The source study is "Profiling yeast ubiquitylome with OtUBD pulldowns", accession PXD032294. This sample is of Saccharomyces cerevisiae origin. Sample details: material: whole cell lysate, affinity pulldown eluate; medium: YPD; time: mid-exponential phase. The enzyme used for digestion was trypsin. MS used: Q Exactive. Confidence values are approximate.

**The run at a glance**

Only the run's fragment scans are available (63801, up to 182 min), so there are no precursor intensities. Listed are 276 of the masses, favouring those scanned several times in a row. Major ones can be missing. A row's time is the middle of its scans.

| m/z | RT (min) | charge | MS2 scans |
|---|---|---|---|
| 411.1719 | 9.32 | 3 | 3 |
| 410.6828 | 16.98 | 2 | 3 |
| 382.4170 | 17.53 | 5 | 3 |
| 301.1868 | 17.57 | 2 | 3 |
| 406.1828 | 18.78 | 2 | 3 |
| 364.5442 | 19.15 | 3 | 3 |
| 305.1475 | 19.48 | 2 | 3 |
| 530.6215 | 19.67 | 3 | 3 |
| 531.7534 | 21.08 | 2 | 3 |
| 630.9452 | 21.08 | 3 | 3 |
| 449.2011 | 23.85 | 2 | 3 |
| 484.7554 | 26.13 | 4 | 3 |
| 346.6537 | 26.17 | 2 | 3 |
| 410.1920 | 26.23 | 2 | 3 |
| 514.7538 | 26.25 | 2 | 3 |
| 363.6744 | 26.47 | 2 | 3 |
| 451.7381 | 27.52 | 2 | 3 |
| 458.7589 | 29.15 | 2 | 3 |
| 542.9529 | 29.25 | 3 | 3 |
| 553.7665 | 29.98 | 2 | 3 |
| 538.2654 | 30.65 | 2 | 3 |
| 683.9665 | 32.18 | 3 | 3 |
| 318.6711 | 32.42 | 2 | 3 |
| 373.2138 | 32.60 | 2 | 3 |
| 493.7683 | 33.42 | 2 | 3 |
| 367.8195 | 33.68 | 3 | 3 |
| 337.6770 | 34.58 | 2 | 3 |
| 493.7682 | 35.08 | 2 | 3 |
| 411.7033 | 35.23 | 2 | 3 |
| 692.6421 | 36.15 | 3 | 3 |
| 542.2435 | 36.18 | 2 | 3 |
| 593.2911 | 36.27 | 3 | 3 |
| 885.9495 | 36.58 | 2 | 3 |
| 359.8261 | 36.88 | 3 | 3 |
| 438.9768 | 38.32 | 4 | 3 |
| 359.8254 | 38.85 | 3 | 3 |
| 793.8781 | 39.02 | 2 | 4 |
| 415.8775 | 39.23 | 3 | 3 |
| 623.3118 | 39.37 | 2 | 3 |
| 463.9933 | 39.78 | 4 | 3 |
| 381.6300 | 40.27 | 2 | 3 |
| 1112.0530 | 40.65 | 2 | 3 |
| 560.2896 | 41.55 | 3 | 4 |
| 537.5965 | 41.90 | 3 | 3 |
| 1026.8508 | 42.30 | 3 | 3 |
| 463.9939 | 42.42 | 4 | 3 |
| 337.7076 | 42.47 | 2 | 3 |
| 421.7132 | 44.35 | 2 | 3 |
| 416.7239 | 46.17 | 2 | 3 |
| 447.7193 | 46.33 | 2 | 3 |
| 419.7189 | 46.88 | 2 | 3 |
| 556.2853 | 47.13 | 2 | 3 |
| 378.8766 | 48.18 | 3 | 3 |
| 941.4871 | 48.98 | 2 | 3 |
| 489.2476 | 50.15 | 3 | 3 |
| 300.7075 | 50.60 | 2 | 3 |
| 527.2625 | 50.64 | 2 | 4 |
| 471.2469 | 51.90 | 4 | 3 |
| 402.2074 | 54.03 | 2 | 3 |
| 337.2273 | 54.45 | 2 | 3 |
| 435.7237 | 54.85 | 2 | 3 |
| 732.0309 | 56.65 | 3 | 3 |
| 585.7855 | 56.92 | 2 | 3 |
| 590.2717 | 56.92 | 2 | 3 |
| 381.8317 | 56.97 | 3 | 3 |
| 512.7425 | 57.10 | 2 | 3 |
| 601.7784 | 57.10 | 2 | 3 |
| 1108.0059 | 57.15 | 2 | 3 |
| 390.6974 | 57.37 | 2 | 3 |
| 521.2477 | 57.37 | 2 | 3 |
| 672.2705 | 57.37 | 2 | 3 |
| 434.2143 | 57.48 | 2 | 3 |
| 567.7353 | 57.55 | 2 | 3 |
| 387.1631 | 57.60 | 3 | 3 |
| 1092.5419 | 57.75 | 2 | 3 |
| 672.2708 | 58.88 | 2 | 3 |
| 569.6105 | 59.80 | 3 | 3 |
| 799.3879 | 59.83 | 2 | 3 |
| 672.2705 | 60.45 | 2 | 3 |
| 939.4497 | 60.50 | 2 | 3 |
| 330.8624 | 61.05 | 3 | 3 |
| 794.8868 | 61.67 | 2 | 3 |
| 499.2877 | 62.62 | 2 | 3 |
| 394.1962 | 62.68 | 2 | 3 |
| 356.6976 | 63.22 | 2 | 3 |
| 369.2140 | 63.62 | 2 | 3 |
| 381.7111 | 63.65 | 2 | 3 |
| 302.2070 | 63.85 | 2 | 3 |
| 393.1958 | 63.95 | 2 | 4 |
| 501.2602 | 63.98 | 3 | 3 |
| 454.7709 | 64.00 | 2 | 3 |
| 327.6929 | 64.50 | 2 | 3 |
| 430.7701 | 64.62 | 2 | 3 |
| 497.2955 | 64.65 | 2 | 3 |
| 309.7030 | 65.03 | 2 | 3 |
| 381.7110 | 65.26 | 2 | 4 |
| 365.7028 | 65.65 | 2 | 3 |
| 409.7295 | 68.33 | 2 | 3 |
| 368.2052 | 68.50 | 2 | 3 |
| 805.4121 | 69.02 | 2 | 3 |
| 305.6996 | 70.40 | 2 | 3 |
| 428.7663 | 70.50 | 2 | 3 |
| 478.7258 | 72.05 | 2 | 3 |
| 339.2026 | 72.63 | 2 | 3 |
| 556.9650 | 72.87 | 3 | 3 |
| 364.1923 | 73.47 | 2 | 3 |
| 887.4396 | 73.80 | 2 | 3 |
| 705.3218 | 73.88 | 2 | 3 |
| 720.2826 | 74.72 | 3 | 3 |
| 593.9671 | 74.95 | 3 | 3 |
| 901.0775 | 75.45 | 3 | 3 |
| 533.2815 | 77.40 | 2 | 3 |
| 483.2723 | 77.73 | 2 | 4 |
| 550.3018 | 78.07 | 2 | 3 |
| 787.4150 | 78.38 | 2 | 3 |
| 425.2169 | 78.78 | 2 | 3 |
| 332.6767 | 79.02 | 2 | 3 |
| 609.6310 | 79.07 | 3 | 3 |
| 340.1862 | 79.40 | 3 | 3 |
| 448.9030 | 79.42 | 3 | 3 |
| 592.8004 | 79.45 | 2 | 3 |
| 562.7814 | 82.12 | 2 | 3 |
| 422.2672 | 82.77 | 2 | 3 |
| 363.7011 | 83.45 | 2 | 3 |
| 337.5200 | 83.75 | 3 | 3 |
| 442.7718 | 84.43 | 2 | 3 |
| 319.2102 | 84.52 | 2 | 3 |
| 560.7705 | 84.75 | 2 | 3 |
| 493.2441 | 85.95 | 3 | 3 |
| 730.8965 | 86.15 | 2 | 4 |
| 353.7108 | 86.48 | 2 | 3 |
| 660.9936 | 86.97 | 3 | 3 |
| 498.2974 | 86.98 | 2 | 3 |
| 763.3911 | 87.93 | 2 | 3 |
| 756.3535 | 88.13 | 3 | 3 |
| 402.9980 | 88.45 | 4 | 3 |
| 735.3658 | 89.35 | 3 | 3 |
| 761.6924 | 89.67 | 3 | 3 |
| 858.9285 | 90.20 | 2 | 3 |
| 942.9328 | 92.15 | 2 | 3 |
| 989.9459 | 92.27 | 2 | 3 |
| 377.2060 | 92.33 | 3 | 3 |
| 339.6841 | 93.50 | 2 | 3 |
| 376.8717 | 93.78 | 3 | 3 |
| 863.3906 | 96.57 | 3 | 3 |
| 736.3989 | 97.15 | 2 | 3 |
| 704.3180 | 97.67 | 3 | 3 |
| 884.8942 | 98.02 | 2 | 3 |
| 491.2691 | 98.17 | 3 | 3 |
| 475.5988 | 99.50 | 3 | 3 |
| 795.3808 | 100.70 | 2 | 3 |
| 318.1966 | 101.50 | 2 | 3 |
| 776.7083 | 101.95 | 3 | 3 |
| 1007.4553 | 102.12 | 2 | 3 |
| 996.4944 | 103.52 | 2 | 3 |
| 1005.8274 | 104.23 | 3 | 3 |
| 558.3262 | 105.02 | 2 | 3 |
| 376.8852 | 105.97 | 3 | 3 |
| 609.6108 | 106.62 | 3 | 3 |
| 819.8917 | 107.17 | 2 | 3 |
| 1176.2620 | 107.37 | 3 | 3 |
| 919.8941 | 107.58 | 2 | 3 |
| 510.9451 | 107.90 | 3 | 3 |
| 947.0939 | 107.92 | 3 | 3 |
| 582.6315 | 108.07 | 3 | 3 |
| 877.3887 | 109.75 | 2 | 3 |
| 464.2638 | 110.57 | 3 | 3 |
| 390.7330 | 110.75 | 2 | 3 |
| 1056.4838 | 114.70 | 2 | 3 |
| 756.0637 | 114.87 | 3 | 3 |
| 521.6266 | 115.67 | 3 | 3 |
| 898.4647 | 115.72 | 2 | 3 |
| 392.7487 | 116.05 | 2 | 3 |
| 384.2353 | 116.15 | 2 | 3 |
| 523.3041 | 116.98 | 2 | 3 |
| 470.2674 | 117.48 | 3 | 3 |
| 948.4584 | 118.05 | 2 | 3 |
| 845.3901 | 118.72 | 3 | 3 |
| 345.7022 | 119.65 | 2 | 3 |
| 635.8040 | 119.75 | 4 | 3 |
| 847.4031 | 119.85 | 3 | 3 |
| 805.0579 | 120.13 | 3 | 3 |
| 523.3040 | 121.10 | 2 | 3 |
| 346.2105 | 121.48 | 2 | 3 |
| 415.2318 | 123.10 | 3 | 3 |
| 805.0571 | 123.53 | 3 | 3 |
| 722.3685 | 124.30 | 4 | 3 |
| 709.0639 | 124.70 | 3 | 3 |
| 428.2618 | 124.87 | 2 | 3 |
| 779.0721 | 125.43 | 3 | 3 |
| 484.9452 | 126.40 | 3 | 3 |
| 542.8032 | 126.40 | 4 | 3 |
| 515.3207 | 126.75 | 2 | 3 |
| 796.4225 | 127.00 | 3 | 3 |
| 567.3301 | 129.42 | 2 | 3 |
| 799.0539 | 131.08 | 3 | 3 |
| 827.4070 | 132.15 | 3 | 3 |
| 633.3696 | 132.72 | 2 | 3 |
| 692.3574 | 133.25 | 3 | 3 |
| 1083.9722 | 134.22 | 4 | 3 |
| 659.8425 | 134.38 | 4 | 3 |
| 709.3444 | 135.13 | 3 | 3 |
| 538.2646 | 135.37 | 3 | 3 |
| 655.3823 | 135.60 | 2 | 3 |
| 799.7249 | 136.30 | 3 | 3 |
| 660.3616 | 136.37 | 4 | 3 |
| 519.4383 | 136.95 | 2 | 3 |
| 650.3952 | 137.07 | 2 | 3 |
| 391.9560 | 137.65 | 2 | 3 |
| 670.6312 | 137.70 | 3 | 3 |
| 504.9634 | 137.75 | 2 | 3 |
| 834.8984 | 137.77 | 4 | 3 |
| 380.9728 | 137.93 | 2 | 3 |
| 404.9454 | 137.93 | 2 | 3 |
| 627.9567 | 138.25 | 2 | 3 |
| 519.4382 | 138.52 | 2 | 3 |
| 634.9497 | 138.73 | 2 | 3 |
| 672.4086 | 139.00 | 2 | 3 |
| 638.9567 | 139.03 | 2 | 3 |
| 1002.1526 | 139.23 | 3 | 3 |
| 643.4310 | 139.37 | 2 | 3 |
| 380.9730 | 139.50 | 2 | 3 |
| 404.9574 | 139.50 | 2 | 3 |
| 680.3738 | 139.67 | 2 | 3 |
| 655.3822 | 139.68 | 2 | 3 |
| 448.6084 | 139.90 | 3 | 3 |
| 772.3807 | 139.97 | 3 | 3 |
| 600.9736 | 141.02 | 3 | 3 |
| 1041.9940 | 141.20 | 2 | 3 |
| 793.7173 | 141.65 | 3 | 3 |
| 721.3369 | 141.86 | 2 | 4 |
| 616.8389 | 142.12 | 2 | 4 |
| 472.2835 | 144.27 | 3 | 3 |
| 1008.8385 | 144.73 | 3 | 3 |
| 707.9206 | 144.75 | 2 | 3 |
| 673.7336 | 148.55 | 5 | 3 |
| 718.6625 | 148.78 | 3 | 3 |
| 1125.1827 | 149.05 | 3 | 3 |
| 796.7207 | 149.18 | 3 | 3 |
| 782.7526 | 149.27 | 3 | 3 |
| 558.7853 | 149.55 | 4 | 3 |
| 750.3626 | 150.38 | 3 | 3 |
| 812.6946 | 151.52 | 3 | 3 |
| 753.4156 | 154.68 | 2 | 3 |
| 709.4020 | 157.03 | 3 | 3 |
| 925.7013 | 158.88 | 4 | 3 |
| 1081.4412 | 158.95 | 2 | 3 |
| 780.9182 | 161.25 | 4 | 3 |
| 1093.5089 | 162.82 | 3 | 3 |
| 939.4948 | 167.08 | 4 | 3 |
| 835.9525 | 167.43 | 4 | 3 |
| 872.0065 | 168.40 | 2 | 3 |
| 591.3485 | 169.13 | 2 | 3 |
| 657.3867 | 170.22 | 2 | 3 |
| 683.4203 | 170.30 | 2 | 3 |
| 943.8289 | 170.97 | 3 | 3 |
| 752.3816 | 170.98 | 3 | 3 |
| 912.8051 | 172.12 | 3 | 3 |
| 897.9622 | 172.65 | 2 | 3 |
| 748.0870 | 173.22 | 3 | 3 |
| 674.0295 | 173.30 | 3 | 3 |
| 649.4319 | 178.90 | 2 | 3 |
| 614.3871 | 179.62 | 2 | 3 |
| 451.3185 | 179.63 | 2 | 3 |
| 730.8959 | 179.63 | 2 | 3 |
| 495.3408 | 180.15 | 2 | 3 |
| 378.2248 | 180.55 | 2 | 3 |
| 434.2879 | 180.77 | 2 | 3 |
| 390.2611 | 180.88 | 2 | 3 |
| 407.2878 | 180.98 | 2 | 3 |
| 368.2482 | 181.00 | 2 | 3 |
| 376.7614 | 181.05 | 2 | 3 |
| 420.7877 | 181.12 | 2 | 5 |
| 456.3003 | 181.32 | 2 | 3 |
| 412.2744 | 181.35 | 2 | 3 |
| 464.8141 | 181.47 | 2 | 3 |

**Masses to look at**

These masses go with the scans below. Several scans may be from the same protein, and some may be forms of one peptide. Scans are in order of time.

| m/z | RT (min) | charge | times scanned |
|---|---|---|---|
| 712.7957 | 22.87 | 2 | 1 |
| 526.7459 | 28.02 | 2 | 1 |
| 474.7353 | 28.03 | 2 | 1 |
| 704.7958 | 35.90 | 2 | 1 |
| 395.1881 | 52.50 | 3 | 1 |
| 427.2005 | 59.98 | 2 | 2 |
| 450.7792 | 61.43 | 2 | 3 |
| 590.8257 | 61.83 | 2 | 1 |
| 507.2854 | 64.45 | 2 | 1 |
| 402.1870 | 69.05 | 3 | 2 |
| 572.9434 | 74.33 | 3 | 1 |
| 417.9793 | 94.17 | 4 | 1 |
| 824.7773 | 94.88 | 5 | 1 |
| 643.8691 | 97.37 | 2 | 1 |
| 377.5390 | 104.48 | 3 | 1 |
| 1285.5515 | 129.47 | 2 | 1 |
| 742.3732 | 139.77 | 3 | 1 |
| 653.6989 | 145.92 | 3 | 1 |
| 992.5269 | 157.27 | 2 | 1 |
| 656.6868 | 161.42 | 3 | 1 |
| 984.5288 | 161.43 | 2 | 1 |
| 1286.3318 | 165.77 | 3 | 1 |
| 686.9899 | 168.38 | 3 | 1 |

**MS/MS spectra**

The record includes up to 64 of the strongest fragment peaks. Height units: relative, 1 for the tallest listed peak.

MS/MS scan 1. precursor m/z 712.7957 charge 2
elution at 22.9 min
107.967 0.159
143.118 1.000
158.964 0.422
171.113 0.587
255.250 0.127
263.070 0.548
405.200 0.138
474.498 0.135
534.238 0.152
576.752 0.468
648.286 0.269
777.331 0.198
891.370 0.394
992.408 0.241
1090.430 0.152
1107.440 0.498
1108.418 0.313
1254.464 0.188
What it could be:
  AVM(ox)DTNENEEEK (very strong)
Peak labels: a2 143.118; b2 171.113; internal-M(ox)D 263.070; y9 1107.440; y7 891.370; y5 648.286; y8 992.408; y6 777.331; y10 1254.464; y9-NH3 1090.430; y4 534.238; y3 405.200

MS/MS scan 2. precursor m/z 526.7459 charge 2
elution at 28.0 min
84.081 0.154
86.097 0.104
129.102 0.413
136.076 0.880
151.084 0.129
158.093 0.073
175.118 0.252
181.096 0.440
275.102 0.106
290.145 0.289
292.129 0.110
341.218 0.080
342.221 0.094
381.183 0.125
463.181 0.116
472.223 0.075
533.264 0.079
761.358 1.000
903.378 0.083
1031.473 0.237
What it could be:
  YQPMKDDR (very strong)
Peak labels: y6 761.358; imm. Y 136.076; y2 290.145; y1 175.118; imm. K-NH3 84.081; y6++ 381.183; b2 292.129; b2-NH3 275.102; y4 533.264; internal-PMKD 472.223; y1-NH3 158.093

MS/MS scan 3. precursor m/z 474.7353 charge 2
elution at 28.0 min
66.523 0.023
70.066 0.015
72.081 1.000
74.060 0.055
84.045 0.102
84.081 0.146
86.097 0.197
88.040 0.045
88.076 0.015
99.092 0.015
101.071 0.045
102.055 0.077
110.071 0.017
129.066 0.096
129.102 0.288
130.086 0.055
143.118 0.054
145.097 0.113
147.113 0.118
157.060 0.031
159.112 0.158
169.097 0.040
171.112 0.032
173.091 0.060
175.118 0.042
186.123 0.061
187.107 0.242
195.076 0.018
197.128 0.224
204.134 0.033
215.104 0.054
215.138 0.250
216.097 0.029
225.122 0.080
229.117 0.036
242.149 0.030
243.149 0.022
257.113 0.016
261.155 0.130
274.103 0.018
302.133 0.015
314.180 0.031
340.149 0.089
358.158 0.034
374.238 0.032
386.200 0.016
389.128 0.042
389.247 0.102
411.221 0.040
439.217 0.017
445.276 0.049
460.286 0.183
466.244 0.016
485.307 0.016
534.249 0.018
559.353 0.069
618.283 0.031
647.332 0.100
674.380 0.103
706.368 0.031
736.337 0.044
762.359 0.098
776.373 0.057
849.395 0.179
What it could be:
  TAEINTDGK (very strong)
Peak labels: y1-H2O 129.102; y2-NH3 187.107; imm. L/I 86.097; imm. K-NH3 84.081; y1 147.113; a2 145.097; imm. E-H2O 84.045; y6 647.332; imm. E 102.055; y2-H2O 186.123; b2 173.091; y7 776.373; y1-NH3 130.086; a1 74.060; imm. D 88.040; y2 204.134; y5 534.249; b3 302.133

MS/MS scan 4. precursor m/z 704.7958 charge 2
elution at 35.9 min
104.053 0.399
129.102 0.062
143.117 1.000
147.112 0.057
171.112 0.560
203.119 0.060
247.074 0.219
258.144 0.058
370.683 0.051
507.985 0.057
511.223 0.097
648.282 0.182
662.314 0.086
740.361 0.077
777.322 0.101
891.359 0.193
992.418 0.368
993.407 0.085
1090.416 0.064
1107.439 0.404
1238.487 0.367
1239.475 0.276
Compared with scan 1, the neutral mass is about 16.00 Da lighter. The peaks in common include that scan's b2, y5, y6, y7, y8 and y9. Shifted by that mass: that scan's y10 to 1238.487.
What it could be:
  AVMDTNENEEEK (very strong)
Peak labels: a2 143.117; b2 171.112; y9 1107.439; imm. M 104.053; y8 992.418; y10 1238.487; internal-MD 247.074; y7 891.359; y5 648.282; y6 777.322; y9-NH3 1090.416; y1-H2O 129.102; y2-H2O 258.144; y1 147.112

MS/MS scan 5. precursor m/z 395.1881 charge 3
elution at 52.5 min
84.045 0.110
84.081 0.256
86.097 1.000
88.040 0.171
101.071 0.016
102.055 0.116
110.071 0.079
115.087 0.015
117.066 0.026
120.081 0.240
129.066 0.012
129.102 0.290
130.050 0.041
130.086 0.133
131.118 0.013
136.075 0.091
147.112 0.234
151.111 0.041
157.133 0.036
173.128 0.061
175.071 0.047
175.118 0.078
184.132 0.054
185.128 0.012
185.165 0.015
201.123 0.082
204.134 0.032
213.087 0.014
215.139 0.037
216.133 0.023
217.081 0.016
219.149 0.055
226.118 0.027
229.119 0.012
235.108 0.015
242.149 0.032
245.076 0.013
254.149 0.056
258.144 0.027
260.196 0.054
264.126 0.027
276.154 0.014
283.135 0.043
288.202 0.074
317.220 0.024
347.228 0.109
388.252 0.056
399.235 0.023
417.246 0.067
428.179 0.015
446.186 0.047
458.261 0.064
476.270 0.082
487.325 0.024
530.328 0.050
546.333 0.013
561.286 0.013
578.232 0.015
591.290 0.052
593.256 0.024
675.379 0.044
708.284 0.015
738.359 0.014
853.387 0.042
What it could be:
  DSKDFDESLK (very strong)
Peak labels: imm. L/I 86.097; y1-H2O 129.102; imm. K-NH3 84.081; imm. F 120.081; y1 147.112; a1 88.040; y1-NH3 130.086; imm. E 102.055; imm. E-H2O 84.045; y3 347.228; y4 476.270; internal-SL 201.123; y4-H2O 458.261; internal-SL-CO 173.128; y2 260.196; y5 591.290; b4 446.186; a2 175.071; y7 853.387; b5 593.256; internal-SK 216.133; internal-ES 217.081; b6 708.284; b4-H2O 428.179; y6 738.359; internal-DE 245.076

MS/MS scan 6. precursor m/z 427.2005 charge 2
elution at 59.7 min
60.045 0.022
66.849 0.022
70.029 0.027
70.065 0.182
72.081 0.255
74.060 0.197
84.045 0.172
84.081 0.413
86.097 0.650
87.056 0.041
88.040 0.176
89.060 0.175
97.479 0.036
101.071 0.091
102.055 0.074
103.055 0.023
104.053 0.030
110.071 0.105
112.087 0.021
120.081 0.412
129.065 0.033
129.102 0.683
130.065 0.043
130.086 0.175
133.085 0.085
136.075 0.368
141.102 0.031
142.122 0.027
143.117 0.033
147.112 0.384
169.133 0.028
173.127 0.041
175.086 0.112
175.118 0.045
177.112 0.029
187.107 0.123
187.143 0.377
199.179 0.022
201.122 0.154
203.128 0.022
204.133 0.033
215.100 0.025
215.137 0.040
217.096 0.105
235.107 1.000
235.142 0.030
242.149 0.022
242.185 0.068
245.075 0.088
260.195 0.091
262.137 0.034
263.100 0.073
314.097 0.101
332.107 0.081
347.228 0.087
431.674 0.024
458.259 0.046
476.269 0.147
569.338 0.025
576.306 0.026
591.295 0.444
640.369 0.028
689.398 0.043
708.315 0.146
Against scan 5, this peptide measures about 330.16 Da lighter. The peaks in common include that scan's y1, y2, y3, y4 and y5. Moved by the same mass: scan 5's b5 to 263.100 (b2 here).
What it could be:
  DFDESLK (very strong)
Peak labels: a2 235.107; y1-H2O 129.102; imm. L/I 86.097; y5 591.295; imm. K-NH3 84.081; imm. F 120.081; y1 147.112; a1 88.040; y1-NH3 130.086; imm. E-H2O 84.045; internal-SL 201.122; y4 476.269; internal-DES-H2O 314.097; y2 260.195; internal-DE 245.075; y3 347.228; internal-DES 332.107; imm. E 102.055; b2 263.100; y2-H2O 242.185; y4-H2O 458.259; internal-SL-CO 173.127; imm. S 60.045

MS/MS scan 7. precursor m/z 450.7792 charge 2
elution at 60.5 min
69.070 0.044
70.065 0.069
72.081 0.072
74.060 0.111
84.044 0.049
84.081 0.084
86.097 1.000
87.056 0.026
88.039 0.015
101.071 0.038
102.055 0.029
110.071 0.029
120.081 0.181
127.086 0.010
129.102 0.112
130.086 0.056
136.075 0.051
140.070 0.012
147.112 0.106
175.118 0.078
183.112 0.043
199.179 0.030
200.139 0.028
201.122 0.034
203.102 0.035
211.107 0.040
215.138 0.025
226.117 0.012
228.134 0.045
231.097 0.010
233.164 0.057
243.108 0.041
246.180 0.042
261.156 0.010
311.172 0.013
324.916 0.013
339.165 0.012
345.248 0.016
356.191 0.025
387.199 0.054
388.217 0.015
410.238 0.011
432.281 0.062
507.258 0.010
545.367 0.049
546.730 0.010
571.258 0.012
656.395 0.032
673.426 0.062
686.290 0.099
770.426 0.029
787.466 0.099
What it could be:
  INQLSVVK (very strong)
Peak labels: imm. L/I 86.097; y1-H2O 129.102; y1 147.112; y7 787.466; imm. K-NH3 84.081; imm. V 72.081; y6 673.426; y4 432.281; y1-NH3 130.086; imm. Q-NH3 84.044; y5 545.367; b2 228.134; internal-LS-H2O 183.112; y2 246.180; internal-NQ 243.108; b2-NH3 211.107; imm. Q 101.071; internal-LS 201.122; y6-NH3 656.395; a2 200.139; imm. N 87.056; b3 356.191; y3 345.248; b3-NH3 339.165

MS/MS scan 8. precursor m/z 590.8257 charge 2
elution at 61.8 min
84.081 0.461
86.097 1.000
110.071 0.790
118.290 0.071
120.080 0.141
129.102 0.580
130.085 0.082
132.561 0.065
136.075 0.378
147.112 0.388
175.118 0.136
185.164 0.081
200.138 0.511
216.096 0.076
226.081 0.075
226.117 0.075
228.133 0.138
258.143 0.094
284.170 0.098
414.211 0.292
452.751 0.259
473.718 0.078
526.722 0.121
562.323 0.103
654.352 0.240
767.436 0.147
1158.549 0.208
What it could be:
  YLHLLEQHK (very strong)
Peak labels: imm. L/I 86.097; imm. H 110.071; y1-H2O 129.102; imm. K-NH3 84.081; y1 147.112; imm. Y 136.075; b3 414.211; y7++ 452.751; y5 654.352; y6 767.436; y2 284.170; y1-NH3 130.085

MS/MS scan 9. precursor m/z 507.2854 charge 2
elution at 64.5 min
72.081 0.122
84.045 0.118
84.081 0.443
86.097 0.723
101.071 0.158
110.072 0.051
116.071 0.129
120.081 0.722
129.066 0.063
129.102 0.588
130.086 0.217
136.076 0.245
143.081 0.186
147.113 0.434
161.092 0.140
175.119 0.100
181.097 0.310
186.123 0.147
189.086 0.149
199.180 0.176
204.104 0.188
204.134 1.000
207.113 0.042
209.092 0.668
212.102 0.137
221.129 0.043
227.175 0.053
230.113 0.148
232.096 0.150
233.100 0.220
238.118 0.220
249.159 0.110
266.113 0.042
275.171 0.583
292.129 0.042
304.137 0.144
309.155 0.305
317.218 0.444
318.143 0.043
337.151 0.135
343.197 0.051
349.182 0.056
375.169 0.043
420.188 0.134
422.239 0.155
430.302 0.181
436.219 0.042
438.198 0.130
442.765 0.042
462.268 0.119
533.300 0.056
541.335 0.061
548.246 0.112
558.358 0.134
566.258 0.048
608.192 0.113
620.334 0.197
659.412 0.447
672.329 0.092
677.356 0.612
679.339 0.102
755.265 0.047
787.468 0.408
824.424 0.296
What it could be:
  EPGATQILGK (very strong)
Peak labels: y2 204.134; imm. L/I 86.097; b2-H2O 209.092; y1-H2O 129.102; y6 659.412; y3 317.218; imm. K-NH3 84.081; y1 147.113; y8 787.468; y1-NH3 130.086; y4 430.302; imm. Q 101.071; internal-GAT 230.113; y2-H2O 186.123; internal-GAT-H2O 212.102; b4-H2O 337.151; y5 558.358; b5-H2O 438.198; imm. E-H2O 84.045; b7-H2O 679.339; y5-NH3 541.335; internal-TQI 343.197; b6-H2O 566.258; b3-H2O 266.113; y9++ 442.765
Apparently also in the isolation window: STFGSALSSR, charge 2, m/z 506.76; its peaks: y1 175.119; b2 189.086; y3 349.182; y4 462.268; y5 533.300; y6 620.334; y7 677.356; y8 824.424

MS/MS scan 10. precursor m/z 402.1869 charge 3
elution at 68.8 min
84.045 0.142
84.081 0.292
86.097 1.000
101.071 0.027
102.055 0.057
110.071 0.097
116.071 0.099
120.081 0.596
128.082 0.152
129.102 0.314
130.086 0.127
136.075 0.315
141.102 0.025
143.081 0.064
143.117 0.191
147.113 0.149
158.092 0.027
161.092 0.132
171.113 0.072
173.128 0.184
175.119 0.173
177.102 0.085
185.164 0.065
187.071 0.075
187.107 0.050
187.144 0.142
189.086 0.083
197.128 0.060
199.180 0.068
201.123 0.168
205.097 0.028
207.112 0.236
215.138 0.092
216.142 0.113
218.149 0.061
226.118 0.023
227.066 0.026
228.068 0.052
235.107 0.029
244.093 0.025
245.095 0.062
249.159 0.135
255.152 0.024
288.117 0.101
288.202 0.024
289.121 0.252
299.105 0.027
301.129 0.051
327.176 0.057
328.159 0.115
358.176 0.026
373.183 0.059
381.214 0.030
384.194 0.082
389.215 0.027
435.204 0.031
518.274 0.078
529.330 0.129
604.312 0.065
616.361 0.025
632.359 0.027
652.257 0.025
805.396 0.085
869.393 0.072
What it could be:
  TSFGFM(ox)HYAK (very strong)
Peak labels: imm. F 120.081; imm. Y 136.075; y1-H2O 129.102; imm. K-NH3 84.081; y2-NH3 201.123; y1 147.113; a2 161.092; y1-NH3 130.086; imm. H 110.071; y7-CH4SO 805.396; b2 189.086; y4 518.274; y7 869.393; y2 218.149; y7++ 435.204; y3 381.214

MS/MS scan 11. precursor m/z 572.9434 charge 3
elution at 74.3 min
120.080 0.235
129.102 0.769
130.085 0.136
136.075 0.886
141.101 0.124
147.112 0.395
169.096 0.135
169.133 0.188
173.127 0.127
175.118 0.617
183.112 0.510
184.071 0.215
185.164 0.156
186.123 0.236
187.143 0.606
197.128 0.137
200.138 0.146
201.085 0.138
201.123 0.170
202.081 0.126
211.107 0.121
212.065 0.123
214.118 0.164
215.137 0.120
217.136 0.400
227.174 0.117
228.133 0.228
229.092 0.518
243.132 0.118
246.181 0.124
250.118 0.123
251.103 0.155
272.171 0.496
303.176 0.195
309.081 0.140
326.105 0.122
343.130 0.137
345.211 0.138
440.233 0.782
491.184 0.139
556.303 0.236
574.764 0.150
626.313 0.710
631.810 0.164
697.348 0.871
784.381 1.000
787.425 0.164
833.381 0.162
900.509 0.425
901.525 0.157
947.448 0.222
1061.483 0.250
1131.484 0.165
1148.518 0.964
What it could be:
  INNNISNYSAWHQR (very strong)
Peak labels: y6 784.381; y9 1148.518; imm. Y 136.075; y5 697.348; y3 440.233; y4 626.313; y1 175.118; internal-NN 229.092; internal-IS-H2O 183.112; y8 1061.483; b2 228.133; y7 947.448; internal-SN-H2O 184.071; y2 303.176; internal-IS 201.123; y9-NH3 1131.484; internal-YS 251.103; y9++ 574.764; a2 200.138; internal-IS-CO 173.127; internal-SN 202.081; b2-NH3 211.107

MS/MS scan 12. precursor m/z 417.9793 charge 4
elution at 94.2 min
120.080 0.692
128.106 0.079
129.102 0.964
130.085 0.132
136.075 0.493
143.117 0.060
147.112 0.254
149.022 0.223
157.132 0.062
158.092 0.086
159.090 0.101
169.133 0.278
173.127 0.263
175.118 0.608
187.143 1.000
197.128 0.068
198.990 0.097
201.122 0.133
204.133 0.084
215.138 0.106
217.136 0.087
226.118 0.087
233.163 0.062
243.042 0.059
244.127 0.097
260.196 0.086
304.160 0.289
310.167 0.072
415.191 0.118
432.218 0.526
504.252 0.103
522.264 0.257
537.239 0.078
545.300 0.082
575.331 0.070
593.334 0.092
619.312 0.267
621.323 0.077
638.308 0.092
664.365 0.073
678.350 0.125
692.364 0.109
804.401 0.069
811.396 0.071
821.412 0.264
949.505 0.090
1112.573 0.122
What it could be:
  VTIDKYKEFLQER (very strong)
Peak labels: internal-TI-CO 187.143; imm. F 120.080; y1 175.118; y3 432.218; imm. Y 136.075; y2 304.160; y6 821.412; a2 173.127; b2 201.122; y10++ 678.350; y8 1112.573; y3-NH3 415.191; y5 692.364; internal-TI 215.138; internal-DK 244.127; y7 949.505; y1-NH3 158.092; y4 545.300; internal-TI-H2O 197.128

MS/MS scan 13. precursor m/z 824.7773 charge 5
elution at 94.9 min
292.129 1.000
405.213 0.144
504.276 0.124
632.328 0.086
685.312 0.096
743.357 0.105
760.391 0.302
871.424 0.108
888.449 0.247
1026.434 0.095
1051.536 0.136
What it could be:
  YQLQPDDSHYDEEREASKLDPTSYEAYQQQTQQK isolated at M+1 (weak)
Peak labels: b2 292.129; y6 760.391; y7 888.449; b3 405.213; y4 504.276; y7-NH3 871.424; y5 632.328

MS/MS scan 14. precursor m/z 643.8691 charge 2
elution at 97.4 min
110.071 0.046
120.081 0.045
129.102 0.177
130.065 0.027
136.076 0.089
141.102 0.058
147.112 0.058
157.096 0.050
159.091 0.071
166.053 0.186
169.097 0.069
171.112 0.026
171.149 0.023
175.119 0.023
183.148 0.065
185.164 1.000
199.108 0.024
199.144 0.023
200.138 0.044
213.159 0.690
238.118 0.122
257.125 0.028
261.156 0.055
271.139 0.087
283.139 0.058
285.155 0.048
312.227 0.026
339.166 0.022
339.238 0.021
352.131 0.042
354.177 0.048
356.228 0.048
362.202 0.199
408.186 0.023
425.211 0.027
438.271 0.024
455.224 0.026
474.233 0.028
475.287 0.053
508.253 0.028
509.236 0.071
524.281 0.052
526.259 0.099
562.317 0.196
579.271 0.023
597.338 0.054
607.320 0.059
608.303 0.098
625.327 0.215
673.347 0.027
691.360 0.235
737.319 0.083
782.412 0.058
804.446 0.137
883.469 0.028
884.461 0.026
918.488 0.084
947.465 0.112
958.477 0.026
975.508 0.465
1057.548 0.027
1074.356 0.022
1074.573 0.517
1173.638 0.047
What it could be:
  IVVGNIESITNK (very strong)
Peak labels: a2 185.164; b2 213.159; y10 1074.573; y9 975.508; y6 691.360; y3 362.202; y5 562.317; y1-H2O 129.102; y7 804.446; internal-VGN 271.139; y8 918.488; y1 147.112; y2 261.156; y4 475.287; internal-VG 157.096; internal-GNI 285.155; y11 1173.638; y6-H2O 673.347; y10-NH3 1057.548; y9-NH3 958.477; b3 312.227; internal-VV-CO 171.149; internal-VV 199.144

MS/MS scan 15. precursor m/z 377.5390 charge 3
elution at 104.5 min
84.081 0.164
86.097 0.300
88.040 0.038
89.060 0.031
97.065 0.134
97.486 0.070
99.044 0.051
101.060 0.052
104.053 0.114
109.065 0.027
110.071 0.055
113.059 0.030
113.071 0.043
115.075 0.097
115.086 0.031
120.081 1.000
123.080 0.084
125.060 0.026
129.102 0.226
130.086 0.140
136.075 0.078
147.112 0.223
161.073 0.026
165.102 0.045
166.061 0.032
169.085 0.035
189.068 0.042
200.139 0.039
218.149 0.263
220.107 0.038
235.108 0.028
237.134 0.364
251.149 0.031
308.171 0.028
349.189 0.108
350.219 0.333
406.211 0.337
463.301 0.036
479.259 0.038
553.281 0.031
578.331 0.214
What it could be:
  VHLIDFGMAK (very strong)
Peak labels: imm. F 120.081; b2 237.134; y4 406.211; b3 350.219; imm. L/I 86.097; y2 218.149; y1-H2O 129.102; y1 147.112; b5 578.331; imm. K-NH3 84.081; y1-NH3 130.086; imm. M 104.053; y3 349.189; imm. H 110.071; internal-GM 189.068; y2-H2O 200.139; imm. D 88.040; internal-HLID 479.259; b4 463.301; internal-HL 251.149; y5 553.281; internal-GM-CO 161.073

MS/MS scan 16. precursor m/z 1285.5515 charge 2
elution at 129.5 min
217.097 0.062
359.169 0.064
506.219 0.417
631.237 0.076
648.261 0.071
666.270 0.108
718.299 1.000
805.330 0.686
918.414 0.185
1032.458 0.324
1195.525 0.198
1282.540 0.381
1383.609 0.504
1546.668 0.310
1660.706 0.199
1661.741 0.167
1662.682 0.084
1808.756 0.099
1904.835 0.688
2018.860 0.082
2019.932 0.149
What it could be:
  FTDSTNPFNYTSYNLSPDSEDR (very strong)
Peak labels: y6 718.299; y16 1904.835; y7 805.330; y12 1383.609; y4 506.219; y11 1282.540; y9 1032.458; y13 1546.668; y14 1660.706; y10 1195.525; y8 918.414; b6 666.270; y17 2018.860; b6-H2O 648.261; internal-NPF 359.169

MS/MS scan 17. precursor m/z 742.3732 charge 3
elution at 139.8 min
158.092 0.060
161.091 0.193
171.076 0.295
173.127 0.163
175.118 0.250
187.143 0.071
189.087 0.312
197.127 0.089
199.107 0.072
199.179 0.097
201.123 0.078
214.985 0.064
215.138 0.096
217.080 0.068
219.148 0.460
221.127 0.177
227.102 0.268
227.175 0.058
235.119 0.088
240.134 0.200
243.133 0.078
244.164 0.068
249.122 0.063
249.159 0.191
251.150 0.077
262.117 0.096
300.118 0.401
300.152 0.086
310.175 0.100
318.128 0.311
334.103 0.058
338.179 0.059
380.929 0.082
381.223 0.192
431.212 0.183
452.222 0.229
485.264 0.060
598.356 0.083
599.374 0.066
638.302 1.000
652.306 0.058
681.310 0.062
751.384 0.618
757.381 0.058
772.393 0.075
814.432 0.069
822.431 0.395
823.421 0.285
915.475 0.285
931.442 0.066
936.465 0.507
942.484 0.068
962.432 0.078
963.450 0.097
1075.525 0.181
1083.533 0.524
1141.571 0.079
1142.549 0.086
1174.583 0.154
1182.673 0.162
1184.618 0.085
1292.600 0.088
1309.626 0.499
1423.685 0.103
What it could be:
  TSELLEKNPEFNAIWNYR isolated at M+1 (very strong)
Peak labels: y4 638.302; y5 751.384; y8 1083.533; y7 936.465; y10 1309.626; b3-H2O 300.118; y6 822.431; b2 189.087; b3 318.128; b2-H2O 171.076; b8 915.475; internal-PE 227.102; y1 175.118; y3 452.222; a2 161.091; b4 431.212; internal-LL-CO 199.179; internal-EL-CO 215.138; internal-FN 262.117; y10-NH3 1292.600; b10 1141.571; internal-EL 243.133; internal-PE-CO 199.107; internal-SE 217.080; y1-NH3 158.092; y2 338.179; internal-LL 227.175

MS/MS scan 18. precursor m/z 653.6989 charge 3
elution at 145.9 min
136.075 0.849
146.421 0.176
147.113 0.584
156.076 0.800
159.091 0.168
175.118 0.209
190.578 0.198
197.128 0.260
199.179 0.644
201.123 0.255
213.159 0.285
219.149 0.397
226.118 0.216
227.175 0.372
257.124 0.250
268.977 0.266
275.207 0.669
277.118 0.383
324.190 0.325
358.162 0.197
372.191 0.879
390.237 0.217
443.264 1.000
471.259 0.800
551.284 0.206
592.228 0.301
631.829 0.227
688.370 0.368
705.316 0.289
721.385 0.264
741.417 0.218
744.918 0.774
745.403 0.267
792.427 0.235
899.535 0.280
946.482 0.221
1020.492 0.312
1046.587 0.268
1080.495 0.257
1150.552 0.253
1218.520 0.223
What it could be:
  (pyro)-QLFVLLSTKDEQAIDKK (very strong)
Peak labels: a4 443.264; b3 372.191; b4 471.259; y13++ 744.918; y2 275.207; y1 147.113; y12++ 688.370; a2 197.128; y11++ 631.829; y8 946.482; y3 390.237

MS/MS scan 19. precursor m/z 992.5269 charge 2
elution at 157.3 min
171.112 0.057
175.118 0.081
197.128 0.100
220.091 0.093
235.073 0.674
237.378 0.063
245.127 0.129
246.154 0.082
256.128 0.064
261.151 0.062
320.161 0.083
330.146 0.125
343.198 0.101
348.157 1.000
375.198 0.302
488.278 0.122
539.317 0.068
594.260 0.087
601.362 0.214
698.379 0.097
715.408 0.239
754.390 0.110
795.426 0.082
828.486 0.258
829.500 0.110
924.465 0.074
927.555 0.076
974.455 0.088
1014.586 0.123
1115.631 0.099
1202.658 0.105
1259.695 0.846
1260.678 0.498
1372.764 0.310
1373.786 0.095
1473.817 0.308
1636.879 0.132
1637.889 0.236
What it could be:
  M(ox)SLYTLGSTSVLNLLNNK (very strong)
Peak labels: b3 348.157; y12 1259.695; b2 235.073; y13 1372.764; y14 1473.817; y3 375.198; y7 828.486; y6 715.408; y15 M+1 1637.889; y5 601.362; y15 1636.879; b3-H2O 330.146; y9 1014.586; y4 488.278; y11 1202.658; y10 1115.631; y6-NH3 698.379; b5-H2O 594.260; a3 320.161; y8 927.555; y2 261.151; internal-LG 171.112

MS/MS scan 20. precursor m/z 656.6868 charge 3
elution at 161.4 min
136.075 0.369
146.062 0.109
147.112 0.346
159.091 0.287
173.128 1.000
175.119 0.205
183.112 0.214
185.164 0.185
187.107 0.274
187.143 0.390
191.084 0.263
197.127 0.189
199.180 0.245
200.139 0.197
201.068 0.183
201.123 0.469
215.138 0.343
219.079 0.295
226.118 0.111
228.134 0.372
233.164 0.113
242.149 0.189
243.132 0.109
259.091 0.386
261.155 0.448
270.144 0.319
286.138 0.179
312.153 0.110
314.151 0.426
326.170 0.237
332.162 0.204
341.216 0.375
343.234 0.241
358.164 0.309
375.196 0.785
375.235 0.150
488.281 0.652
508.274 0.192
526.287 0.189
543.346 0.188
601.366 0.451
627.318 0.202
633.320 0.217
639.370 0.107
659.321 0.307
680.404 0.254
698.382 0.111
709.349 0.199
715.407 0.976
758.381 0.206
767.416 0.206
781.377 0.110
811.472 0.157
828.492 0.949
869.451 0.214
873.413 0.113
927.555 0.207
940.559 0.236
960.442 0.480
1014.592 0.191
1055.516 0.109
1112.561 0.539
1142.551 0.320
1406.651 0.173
Relative to scan 19, this peptide measures about 16.00 Da lighter. The peaks in common include that scan's y2, y3, y4, y5, y6, y7, y8 and y9. Shifted by that mass: scan 19's b2 to 219.079, b3 to 332.162.
What it could be:
  MSLYTLGSTSVLNLLNNK (very strong)
Peak labels: y6 715.407; y7 828.492; y3 375.196; y4 488.281; y5 601.366; y2 261.155; b3-H2O 314.151; internal-LNL 341.216; imm. Y 136.075; y1 147.112; b2 219.079; a2 191.084; y8 927.555; b3 332.162; b6 709.349; y9 1014.592; b2-H2O 201.068; y7-NH3 811.472; y6-NH3 698.382

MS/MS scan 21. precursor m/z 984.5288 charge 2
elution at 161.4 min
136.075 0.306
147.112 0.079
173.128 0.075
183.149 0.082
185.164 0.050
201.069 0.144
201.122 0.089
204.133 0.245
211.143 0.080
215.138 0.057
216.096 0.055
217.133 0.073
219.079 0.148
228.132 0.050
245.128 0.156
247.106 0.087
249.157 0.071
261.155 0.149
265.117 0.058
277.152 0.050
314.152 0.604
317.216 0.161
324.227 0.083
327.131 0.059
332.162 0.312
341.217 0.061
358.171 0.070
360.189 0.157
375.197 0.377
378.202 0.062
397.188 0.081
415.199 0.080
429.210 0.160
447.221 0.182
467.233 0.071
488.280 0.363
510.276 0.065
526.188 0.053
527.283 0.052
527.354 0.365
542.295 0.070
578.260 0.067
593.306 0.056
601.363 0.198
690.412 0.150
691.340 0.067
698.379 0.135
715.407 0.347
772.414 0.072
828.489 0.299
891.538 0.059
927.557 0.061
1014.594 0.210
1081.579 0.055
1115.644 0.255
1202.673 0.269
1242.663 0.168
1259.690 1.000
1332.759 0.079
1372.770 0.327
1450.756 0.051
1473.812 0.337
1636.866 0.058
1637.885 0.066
The same neutral mass as scan 20, in a different charge state and at about the same time. The peaks in common include scan 20's y2, y3, y4, y5, y6, y7, y8 and y9.
What it could be:
  MSLYTLGSTSVLNLLNNK (very strong)
Peak labels: y12 1259.690; b3-H2O 314.152; y3 375.197; y4 488.280; y6 715.407; y14 1473.812; y13 1372.770; b3 332.162; imm. Y 136.075; y7 828.489; y11 1202.673; y10 1115.644; y9 1014.594; y5 601.363; y12-NH3 1242.663; internal-LYT-H2O 360.189; y2 261.155; b2 219.079; b2-H2O 201.069; y6-NH3 698.379; internal-SL 201.122; internal-YT-H2O 247.106; y1 147.112; internal-SL-CO 173.128; internal-LY-CO 249.157; y3-NH3 358.171; b6-H2O 691.340; b5-H2O 578.260; internal-LYT 378.202; y8 927.557; internal-LNL 341.217; y15 1636.866; internal-YT 265.117; internal-TL 215.138; internal-LN 228.132; internal-LY 277.152

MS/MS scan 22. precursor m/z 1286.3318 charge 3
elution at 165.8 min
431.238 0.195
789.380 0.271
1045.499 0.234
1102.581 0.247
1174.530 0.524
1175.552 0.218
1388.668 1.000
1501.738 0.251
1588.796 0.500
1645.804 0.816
What it could be:
  SLKPSNFINTPEVIETLSGALGSITLEQQQTEQQR (strong)
Peak labels: y11 1388.668; y14 1645.804; y9 1174.530; y13 1588.796; y6 789.380; y12 1501.738; b10 1102.581; y8 1045.499; y3 431.238

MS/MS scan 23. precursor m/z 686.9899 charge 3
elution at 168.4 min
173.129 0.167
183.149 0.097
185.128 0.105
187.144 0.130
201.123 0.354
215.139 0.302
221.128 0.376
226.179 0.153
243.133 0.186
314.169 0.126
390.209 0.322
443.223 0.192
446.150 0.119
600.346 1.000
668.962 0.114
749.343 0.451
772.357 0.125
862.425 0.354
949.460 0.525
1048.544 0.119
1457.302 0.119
What it could be:
  TFDLC(mmts)SLGQVSLC(mmts)PLSAGR (strong)
Peak labels: y6 600.346; y9 949.460; y7 749.343; a2 221.128; y8 862.425; internal-SL 201.123; y4 390.209; internal-SL-CO 173.129

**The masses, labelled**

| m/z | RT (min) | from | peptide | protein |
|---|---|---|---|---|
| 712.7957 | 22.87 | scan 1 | AVM(ox)DTNENEEEK | FLC2 |
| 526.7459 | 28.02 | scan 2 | YQPMKDDR | FLC2 |
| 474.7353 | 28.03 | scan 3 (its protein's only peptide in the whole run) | TAEINTDGK | DFG16 (rests on one peptide) |
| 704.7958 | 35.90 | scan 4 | AVMDTNENEEEK | FLC2 |
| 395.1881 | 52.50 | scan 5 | DSKDFDESLK | RPN9 |
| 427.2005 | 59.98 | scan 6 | DFDESLK | RPN9 |
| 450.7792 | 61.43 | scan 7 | INQLSVVK | RPN9 |
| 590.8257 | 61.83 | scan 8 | YLHLLEQHK | BET4 |
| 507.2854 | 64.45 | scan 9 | EPGATQILGK | CSI2 |
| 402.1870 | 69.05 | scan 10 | TSFGFM(ox)HYAK | SUR2 |
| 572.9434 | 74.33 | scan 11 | INNNISNYSAWHQR | BET4 |
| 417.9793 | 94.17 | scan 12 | VTIDKYKEFLQER | SUR2 |
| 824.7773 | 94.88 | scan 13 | YQLQPDDSHYDEEREASKLDPTSYEAYQQQTQQK isolated at M+1 (uncertain) | YCK2, if the peptide is right |
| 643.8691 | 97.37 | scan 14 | IVVGNIESITNK | BET4 |
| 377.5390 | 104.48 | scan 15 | VHLIDFGMAK | YCK2 |
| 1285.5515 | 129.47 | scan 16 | FTDSTNPFNYTSYNLSPDSEDR | CSI2 |
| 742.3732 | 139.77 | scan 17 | TSELLEKNPEFNAIWNYR isolated at M+1 | BET4 |
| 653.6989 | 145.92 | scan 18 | (pyro)-QLFVLLSTKDEQAIDKK | CDC39 |
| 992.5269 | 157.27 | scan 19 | M(ox)SLYTLGSTSVLNLLNNK | CSI2 |
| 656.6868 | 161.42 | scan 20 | MSLYTLGSTSVLNLLNNK | CSI2 |
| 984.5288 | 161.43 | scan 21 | MSLYTLGSTSVLNLLNNK | CSI2 |
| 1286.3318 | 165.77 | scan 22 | SLKPSNFINTPEVIETLSGALGSITLEQQQTEQQR | CDC39 |
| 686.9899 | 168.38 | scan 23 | TFDLC(mmts)SLGQVSLC(mmts)PLSAGR | FLC2 |

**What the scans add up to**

- Scans 1, 2, 4 and 23: 3 peptides of Flavin carrier protein 2 (FLC2, P39719). These scans cover residues 99-117, 617-624 and 651-662 of its 783 residues.
- Scans 5, 6 and 7: 3 peptides of 26S proteasome regulatory subunit RPN9 (RPN9, Q04062). These scans cover residues 73-80 and 88-97 of its 393 residues.
- Scans 8, 11, 14 and 17: 4 peptides of Geranylgeranyl transferase type-2 subunit alpha (BET4, Q00618). These scans cover residues 52-69, 150-161, 175-188 and 319-327 of its 327 residues.
- Scans 9, 16, 19, 20 and 21: 3 peptides of Chitin synthase 3 complex protein CSI2 (CSI2, Q08054). These scans cover residues 216-233 and 280-311 of its 341 residues.
- Scans 10 and 12: 2 peptides of Sphingolipid C4-hydroxylase SUR2 (SUR2, P38992). These scans cover residues 21-30 and 312-324 of its 349 residues.
- Scans 18 and 22: 2 peptides of General negative regulator of transcription subunit 1 (CDC39, P25655). These scans cover residues 862-878 and 982-1016 of its 2108 residues.